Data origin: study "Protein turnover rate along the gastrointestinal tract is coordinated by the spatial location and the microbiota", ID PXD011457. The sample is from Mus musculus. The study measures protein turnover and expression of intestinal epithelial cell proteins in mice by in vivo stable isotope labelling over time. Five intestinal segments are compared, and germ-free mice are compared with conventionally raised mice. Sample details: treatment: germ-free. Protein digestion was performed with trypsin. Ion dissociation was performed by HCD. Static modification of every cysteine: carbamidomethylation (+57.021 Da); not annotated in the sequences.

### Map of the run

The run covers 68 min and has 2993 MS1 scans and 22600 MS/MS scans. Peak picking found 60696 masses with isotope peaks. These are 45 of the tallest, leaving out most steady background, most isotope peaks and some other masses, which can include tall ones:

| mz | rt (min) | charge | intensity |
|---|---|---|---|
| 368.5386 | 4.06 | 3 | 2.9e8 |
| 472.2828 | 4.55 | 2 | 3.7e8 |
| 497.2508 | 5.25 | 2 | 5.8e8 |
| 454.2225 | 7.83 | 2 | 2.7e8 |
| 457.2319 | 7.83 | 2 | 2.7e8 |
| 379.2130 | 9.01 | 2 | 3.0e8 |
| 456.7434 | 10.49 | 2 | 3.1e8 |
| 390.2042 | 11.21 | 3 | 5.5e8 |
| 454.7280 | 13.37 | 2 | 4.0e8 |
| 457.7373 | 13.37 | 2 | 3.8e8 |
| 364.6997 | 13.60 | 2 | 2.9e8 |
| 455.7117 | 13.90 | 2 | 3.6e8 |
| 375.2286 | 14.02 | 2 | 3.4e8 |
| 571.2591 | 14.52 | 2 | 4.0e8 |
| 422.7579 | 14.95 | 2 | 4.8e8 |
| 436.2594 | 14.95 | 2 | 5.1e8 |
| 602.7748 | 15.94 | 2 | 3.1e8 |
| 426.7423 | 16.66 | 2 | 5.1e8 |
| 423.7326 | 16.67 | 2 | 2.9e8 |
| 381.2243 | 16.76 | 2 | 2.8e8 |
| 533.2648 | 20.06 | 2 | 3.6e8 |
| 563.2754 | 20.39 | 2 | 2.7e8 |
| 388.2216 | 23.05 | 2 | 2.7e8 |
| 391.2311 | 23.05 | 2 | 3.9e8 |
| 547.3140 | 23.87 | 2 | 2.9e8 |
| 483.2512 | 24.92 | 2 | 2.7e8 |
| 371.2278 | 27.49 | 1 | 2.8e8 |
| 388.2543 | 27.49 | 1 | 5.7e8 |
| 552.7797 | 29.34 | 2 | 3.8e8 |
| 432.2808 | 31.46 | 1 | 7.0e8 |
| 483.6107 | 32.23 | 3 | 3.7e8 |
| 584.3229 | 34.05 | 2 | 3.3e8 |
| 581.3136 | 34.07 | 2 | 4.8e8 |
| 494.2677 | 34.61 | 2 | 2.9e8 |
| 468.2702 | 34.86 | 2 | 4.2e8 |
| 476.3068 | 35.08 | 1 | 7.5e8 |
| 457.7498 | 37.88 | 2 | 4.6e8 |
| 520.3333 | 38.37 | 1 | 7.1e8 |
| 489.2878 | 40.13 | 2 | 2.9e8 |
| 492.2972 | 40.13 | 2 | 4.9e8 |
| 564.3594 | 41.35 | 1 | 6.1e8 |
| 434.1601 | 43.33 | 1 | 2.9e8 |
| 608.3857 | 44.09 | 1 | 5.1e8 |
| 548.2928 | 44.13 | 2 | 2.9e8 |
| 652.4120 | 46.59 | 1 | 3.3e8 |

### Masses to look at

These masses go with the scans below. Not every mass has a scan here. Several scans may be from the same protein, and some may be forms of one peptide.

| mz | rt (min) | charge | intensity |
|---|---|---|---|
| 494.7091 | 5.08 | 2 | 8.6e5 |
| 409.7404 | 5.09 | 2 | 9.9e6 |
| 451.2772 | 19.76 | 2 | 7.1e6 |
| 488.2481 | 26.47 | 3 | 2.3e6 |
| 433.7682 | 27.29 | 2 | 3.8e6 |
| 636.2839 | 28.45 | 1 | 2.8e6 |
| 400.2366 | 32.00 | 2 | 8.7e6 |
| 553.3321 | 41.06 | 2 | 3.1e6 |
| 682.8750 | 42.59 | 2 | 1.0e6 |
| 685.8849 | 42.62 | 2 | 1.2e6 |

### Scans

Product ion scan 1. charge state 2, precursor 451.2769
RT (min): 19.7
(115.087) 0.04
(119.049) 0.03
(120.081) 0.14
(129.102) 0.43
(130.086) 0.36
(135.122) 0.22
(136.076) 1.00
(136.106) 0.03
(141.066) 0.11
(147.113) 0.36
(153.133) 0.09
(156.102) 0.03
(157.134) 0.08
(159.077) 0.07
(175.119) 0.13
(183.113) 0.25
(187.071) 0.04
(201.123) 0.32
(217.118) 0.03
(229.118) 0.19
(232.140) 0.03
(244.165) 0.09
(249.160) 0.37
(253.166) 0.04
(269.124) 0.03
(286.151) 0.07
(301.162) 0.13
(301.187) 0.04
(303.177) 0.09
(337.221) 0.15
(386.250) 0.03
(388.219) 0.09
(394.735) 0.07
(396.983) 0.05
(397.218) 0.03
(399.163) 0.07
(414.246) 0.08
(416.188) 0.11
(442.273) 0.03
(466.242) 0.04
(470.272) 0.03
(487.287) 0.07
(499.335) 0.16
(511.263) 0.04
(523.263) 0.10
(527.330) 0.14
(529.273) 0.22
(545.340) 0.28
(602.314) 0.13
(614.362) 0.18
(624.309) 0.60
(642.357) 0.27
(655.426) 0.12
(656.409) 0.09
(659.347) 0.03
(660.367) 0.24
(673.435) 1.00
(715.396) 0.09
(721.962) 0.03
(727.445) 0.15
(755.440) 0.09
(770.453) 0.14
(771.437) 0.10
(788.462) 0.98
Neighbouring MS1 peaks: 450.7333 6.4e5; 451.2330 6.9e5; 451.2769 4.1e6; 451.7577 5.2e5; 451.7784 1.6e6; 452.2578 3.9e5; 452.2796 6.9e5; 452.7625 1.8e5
Marked peaks: 129.10 is y_1-H2O+, 130.09 is y_1-NH3+, 147.11 is y_1+, 201.12 is a_2+, 229.12 is b_2+, 301.16 is internal GSR, 337.22 is y_6++, 394.74 is y_7++, 414.25 is internal GSRL, 416.19 is internal DGSR, 442.27 is precursor-H2O++, 511.26 is b_5-H2O+, 529.27 is b_5+, 614.36 is a_6+, 642.36 is b_6+, 655.43 is y_6-H2O+, 656.41 is y_6-NH3+, 673.44 is y_6+, 727.45 is a_7+, 755.44 is b_7+, 770.45 is y_7-H2O+, 771.44 is y_7-NH3+, 788.46 is y_7+
Match: LDGSRLIK
Chance of being right: 0.99
Other contenders: none

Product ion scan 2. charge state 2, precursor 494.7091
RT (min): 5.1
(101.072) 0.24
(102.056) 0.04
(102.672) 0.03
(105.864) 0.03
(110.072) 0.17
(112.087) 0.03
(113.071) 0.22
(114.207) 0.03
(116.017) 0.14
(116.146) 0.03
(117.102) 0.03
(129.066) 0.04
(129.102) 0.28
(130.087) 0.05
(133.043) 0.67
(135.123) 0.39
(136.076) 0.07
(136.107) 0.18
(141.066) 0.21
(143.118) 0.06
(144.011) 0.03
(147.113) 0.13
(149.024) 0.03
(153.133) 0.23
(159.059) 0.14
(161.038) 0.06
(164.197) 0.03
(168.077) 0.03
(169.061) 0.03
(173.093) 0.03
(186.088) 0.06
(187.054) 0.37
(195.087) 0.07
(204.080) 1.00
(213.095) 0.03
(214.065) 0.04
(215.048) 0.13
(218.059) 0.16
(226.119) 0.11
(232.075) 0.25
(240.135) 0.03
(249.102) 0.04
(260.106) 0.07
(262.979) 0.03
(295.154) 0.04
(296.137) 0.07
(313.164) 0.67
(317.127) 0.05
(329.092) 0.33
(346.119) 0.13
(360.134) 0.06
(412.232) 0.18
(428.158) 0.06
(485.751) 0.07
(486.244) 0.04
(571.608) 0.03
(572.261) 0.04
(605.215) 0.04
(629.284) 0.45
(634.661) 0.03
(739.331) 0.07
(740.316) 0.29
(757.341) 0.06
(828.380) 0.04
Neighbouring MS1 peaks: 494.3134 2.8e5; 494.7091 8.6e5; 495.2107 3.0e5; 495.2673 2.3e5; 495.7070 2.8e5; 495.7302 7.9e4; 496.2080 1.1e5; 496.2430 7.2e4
Marked peaks: 101.07 is immonium Q, 133.04 is a_1+, 135.12 is y_1-H2O+, 136.11 is y_1-NH3+, 153.13 is y_1+, 186.09 is internal QG, 204.08 is a_2+, 214.07 is b_2-H2O+, 218.06 is internal GC, 232.08 is b_2+, 260.11 is internal CV, 295.15 is y_2-H2O+, 296.14 is y_2-NH3+, 313.16 is y_2+, 317.13 is internal GCV, 346.12 is internal QGC, 360.13 is b_3+, 412.23 is y_3+, 572.26 is y_4+, 629.28 is y_5+, 740.32 is y_6-NH3+, 757.34 is y_6+, 828.38 is y_7+
Match: CAQGCVCK[Label:13C(6)]
Chance of being right: 0.99
Other contenders: none

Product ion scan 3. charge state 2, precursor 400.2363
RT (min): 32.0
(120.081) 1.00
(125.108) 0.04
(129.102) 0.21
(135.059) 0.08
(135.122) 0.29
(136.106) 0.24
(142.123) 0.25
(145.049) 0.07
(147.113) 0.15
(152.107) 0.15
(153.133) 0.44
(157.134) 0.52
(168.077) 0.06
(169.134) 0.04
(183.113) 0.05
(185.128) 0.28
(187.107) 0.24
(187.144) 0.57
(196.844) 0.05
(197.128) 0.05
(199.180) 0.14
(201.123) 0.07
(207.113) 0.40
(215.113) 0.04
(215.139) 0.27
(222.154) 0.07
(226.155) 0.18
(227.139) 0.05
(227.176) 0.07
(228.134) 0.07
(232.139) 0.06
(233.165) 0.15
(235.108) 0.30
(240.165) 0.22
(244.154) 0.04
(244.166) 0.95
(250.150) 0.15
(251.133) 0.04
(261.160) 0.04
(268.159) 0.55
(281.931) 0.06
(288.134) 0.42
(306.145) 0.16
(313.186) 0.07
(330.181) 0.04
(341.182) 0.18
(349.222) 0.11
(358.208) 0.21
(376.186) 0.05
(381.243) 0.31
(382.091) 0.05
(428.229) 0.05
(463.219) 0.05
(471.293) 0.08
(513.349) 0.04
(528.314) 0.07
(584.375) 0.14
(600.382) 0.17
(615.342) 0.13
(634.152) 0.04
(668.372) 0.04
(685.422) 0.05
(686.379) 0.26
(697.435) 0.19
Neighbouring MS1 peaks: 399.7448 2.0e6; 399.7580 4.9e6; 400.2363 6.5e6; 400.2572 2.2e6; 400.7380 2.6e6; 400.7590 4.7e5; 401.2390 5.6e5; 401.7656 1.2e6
Marked peaks: 120.08 is immonium F, 135.12 is y_1-H2O+, 136.11 is y_1-NH3+, 153.13 is y_1+, 157.13 is a_2+, 185.13 is b_2+, 207.11 is internal SF-CO, 233.17 is internal FL-CO, 235.11 is internal SF, 244.17 is a_3+, 250.15 is y_2-H2O+, 251.13 is y_2-NH3+, 261.16 is internal FL, 268.16 is y_2+, 288.13 is internal ASF-H2O, 306.15 is internal ASF, 376.19 is internal FLD, 381.24 is y_3+, 463.22 is internal SFLD, 528.31 is y_4+, 615.34 is y_5+, 668.37 is y_6-H2O+, 686.38 is y_6+
Match: IASFLDK[Label:13C(6)]
Chance of being right: 0.99
Other contenders: none

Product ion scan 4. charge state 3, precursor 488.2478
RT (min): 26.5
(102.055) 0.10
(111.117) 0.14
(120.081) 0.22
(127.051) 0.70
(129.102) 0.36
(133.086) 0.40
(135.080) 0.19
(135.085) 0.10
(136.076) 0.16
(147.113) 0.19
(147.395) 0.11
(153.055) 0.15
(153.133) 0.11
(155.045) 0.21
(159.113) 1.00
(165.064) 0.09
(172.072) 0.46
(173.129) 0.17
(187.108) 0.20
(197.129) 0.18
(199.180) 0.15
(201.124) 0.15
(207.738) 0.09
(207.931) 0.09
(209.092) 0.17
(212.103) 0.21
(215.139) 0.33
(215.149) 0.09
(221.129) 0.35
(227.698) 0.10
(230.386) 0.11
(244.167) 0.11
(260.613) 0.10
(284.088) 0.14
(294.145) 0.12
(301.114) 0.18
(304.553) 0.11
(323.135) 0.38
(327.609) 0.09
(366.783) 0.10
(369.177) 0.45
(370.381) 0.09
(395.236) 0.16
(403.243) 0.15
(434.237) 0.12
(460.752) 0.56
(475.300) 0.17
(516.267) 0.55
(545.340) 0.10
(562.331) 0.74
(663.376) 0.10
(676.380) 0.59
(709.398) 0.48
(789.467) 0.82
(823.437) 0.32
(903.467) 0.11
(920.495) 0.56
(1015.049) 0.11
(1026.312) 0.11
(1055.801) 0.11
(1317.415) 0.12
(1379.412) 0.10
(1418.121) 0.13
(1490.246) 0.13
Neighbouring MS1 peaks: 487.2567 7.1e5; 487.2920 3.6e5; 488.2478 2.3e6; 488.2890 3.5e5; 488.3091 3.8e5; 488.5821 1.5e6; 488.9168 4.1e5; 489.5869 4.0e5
Marked peaks: 102.06 is immonium E, 120.08 is immonium F, 129.10 is y_1-H2O+, 147.11 is y_1+, 155.05 is b_2-NH3+, 172.07 is b_2+, 284.09 is b_3-NH3+, 301.11 is b_3+, 460.75 is y_8++, 475.30 is y_4+, 516.27 is y_9-H2O++, 562.33 is y_5+, 709.40 is y_6+, 823.44 is y_7+, 903.47 is y_8-NH3+, 920.50 is y_8+
Match: GNEIEPNFSATRK
Chance of being right: 0.99
Other contenders: none

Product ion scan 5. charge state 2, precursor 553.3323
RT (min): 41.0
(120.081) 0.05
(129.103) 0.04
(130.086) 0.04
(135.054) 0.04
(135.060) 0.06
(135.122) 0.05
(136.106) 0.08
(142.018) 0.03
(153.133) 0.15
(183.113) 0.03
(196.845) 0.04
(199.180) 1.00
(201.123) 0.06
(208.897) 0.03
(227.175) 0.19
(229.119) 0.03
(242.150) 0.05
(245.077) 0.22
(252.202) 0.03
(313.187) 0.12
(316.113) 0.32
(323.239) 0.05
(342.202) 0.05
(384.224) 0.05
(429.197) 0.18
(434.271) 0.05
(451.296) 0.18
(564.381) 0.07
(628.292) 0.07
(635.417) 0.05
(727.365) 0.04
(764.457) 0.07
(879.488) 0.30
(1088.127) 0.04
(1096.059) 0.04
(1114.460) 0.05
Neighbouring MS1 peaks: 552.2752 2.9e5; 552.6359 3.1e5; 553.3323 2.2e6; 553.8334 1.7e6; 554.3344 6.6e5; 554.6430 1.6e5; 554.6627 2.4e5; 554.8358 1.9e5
Marked peaks: 135.12 is y_1-H2O+, 136.11 is y_1-NH3+, 153.13 is y_1+, 199.18 is a_2+, 201.12 is internal LD-CO, 227.18 is b_2+, 229.12 is internal LD, 242.15 is internal IQ, 245.08 is internal DE, 252.20 is y_2+, 313.19 is internal AIQ, 316.11 is internal DEA, 323.24 is y_3+, 342.20 is b_3+, 384.22 is internal AIQA, 429.20 is internal LDEA, 434.27 is y_4-NH3+, 451.30 is y_4+, 564.38 is y_5+, 635.42 is y_6+, 764.46 is y_7+, 879.49 is y_8+
Match: LLDEAIQAVK[Label:13C(6)]
Chance of being right: 0.99
Other contenders: none

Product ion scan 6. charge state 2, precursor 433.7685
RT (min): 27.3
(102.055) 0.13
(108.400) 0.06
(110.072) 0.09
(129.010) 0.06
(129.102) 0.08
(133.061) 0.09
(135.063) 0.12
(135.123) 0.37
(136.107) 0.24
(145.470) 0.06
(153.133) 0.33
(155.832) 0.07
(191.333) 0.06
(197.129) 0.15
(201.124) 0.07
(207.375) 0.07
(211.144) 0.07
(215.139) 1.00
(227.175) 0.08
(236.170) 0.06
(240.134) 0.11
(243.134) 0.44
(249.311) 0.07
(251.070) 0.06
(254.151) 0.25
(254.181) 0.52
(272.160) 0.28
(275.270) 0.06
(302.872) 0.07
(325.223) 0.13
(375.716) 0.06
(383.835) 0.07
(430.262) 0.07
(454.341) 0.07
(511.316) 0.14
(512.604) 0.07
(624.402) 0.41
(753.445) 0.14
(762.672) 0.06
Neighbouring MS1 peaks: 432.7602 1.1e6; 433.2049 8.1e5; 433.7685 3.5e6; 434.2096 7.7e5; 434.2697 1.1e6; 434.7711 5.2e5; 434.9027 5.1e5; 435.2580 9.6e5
Marked peaks: 102.06 is immonium E, 135.12 is y_1-H2O+, 136.11 is y_1-NH3+, 153.13 is y_1+, 201.12 is internal TV, 215.14 is a_2+, 236.17 is y_2-H2O+, 243.13 is b_2+, 254.15 is internal LGT-H2O, 254.18 is y_2+, 272.16 is internal LGT, 511.32 is y_5+, 624.40 is y_6+, 753.45 is y_7+
Match: LELGTVTK[Label:13C(6)]
Chance of being right: 0.99
Other contenders: none

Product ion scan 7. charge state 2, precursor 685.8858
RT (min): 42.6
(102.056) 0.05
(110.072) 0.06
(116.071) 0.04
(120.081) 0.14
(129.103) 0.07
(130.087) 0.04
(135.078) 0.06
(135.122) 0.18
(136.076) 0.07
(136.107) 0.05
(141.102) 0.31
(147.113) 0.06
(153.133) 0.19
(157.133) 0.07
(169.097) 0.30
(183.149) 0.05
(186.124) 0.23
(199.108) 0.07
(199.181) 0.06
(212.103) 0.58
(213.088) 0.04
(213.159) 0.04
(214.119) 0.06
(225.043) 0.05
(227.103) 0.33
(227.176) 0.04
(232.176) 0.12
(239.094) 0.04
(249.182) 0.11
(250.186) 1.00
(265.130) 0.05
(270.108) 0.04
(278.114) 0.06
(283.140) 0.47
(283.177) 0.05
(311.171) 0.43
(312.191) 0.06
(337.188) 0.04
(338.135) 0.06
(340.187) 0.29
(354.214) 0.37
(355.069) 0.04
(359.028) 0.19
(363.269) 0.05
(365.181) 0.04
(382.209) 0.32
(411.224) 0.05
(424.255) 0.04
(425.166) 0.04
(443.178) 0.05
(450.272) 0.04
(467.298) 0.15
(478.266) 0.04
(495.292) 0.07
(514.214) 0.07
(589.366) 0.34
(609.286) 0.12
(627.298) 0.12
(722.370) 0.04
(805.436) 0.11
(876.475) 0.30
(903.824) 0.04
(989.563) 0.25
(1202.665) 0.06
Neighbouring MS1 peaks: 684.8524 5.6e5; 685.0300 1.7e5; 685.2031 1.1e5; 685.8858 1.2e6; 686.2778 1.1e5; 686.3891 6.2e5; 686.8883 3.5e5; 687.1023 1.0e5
Marked peaks: 102.06 is immonium E, 135.12 is y_1-H2O+, 136.11 is y_1-NH3+, 141.10 is a_2+, 153.13 is y_1+, 169.10 is b_2+, 186.12 is internal NV-CO, 199.11 is internal EP-CO, 212.10 is internal PN, 213.16 is internal VL, 214.12 is internal NV, 227.10 is internal EP, 232.18 is y_2-H2O+, 250.19 is y_2+, 265.13 is b_3-H2O+, 283.14 is b_3+, 311.17 is internal PNV, 340.19 is internal PEI, 354.21 is a_4+, 363.27 is y_3+, 365.18 is b_4-NH3+, 382.21 is b_4+, 424.26 is internal PNVL, 443.18 is internal SEPE, 467.30 is a_5+, 478.27 is b_5-NH3+, 495.29 is b_5+, 589.37 is y_5+, 805.44 is y_7+, 876.48 is y_8+, 989.56 is y_9+, 1202.67 is y_11+
Match: APNVLASEPEIPK[Label:13C(6)]
Chance of being right: 0.99
Other contenders: none

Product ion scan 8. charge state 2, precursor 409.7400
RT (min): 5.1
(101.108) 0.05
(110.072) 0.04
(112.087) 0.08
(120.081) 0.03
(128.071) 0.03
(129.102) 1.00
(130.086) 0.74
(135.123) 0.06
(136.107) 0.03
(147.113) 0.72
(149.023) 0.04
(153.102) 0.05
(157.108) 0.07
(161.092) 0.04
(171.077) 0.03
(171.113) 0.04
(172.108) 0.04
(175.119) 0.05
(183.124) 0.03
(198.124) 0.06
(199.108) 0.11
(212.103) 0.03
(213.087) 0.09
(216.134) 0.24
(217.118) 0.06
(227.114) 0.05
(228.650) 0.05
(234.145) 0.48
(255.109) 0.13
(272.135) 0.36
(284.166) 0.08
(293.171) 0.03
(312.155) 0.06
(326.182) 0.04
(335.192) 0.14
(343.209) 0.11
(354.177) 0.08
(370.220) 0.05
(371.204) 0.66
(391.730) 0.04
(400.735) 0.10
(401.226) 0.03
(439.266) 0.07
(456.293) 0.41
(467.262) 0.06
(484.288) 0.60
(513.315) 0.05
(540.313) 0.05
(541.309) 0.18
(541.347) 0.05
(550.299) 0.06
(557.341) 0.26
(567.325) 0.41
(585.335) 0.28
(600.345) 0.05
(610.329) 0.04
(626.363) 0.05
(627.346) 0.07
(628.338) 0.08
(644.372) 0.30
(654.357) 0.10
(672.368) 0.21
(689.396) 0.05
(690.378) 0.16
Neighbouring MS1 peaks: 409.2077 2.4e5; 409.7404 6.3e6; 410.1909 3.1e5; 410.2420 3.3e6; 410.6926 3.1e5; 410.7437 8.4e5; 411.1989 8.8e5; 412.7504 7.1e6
Marked peaks: 101.11 is immonium K, 112.09 is immonium R-NH3, 129.10 is y_1-H2O+, 130.09 is y_1-NH3+, 147.11 is y_1+, 216.13 is y_2-H2O+, 217.12 is y_2-NH3+, 234.15 is y_2+, 255.11 is b_2-NH3+, 272.14 is b_2+, 284.17 is b_5-H2O++, 293.17 is b_5++, 335.19 is y_3+, 343.21 is a_3+, 354.18 is b_3-NH3+, 371.20 is b_3+, 400.74 is precursor-H2O++, 401.23 is precursor-NH3++, 456.29 is a_4+, 467.26 is b_4-NH3+, 484.29 is b_4+, 557.34 is a_5+, 567.33 is b_5-H2O+, 585.34 is b_5+, 644.37 is a_6+, 654.36 is b_6-H2O+, 672.37 is b_6+
Match: RDVITSK
Chance of being right: 0.99
Other contenders: none

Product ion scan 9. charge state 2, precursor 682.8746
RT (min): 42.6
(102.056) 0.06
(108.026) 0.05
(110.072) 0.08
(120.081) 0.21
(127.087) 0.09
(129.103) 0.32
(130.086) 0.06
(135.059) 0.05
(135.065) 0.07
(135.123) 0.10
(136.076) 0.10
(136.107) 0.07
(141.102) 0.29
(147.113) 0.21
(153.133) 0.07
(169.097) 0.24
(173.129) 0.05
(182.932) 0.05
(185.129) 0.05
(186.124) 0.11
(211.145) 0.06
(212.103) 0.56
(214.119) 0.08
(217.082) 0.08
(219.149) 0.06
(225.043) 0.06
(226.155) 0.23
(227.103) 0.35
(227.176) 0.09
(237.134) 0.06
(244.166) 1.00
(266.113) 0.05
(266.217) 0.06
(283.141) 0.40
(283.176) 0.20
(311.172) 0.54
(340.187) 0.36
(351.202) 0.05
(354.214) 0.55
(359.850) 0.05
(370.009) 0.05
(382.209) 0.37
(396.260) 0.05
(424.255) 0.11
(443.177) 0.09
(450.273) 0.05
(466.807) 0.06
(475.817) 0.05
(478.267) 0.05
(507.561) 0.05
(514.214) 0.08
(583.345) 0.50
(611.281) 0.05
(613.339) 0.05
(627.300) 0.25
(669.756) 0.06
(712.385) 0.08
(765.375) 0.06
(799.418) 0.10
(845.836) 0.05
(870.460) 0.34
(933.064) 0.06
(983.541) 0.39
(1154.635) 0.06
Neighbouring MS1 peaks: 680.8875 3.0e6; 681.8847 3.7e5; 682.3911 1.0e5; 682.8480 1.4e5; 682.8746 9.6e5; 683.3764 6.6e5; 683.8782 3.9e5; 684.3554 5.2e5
Relative to scan 7, the neutral mass is about 6.02 Da lighter. Shared peaks include scan 7's b_2+, b_3+ and b_4+. Shifted by that mass: scan 7's y_1+ to 147.11, y_2+ to 244.17, y_5+ to 583.35, y_7+ to 799.42, y_8+ to 870.46.
Marked peaks: 102.06 is immonium E, 129.10 is y_1-H2O+, 130.09 is y_1-NH3+, 141.10 is a_2+, 147.11 is y_1+, 169.10 is b_2+, 185.13 is internal LA, 186.12 is internal NV-CO, 211.15 is internal IP, 212.10 is internal PN, 214.12 is internal NV, 217.08 is internal SE, 226.16 is y_2-H2O+, 227.10 is internal EP, 244.17 is y_2+, 266.11 is b_3-NH3+, 283.14 is b_3+, 311.17 is internal PNV, 340.19 is internal PEI, 354.21 is a_4+, 382.21 is b_4+, 424.26 is internal PNVL, 443.18 is internal SEPE, 478.27 is b_5-NH3+, 583.35 is y_5+, 712.39 is y_6+, 765.38 is b_8-NH3+, 799.42 is y_7+, 870.46 is y_8+, 983.54 is y_9+
Match: APNVLASEPEIPK
Chance of being right: 0.99
Other contenders: none

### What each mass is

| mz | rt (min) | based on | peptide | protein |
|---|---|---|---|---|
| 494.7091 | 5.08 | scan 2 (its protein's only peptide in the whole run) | CAQGCVCK[Label:13C(6)] | Mt1 (rests on one peptide) |
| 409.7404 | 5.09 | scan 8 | RDVITSK | Sult1b1 |
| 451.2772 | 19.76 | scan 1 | LDGSRLIK | Rps7 |
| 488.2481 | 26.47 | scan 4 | GNEIEPNFSATRK | Arpin |
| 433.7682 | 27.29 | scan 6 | LELGTVTK[Label:13C(6)] | Arpin |
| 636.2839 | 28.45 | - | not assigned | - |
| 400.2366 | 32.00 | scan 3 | IASFLDK[Label:13C(6)] | Sult1b1 |
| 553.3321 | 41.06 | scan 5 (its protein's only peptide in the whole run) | LLDEAIQAVK[Label:13C(6)] | Vps35 (rests on one peptide) |
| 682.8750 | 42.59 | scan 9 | APNVLASEPEIPK | Ak2 |
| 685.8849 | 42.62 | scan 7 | APNVLASEPEIPK[Label:13C(6)] | Ak2 |

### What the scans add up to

- Scans 3 and 8: 2 peptides of Sulfotransferase 1B1 (Sult1b1, Q9QWG7). These scans cover residues 72-78 and 208-214 of its 299 residues.
- Scans 4 and 6: 2 peptides of Arpin (Arpin, Q9D0A3). These scans cover residues 78-90 and 175-182 of its 226 residues.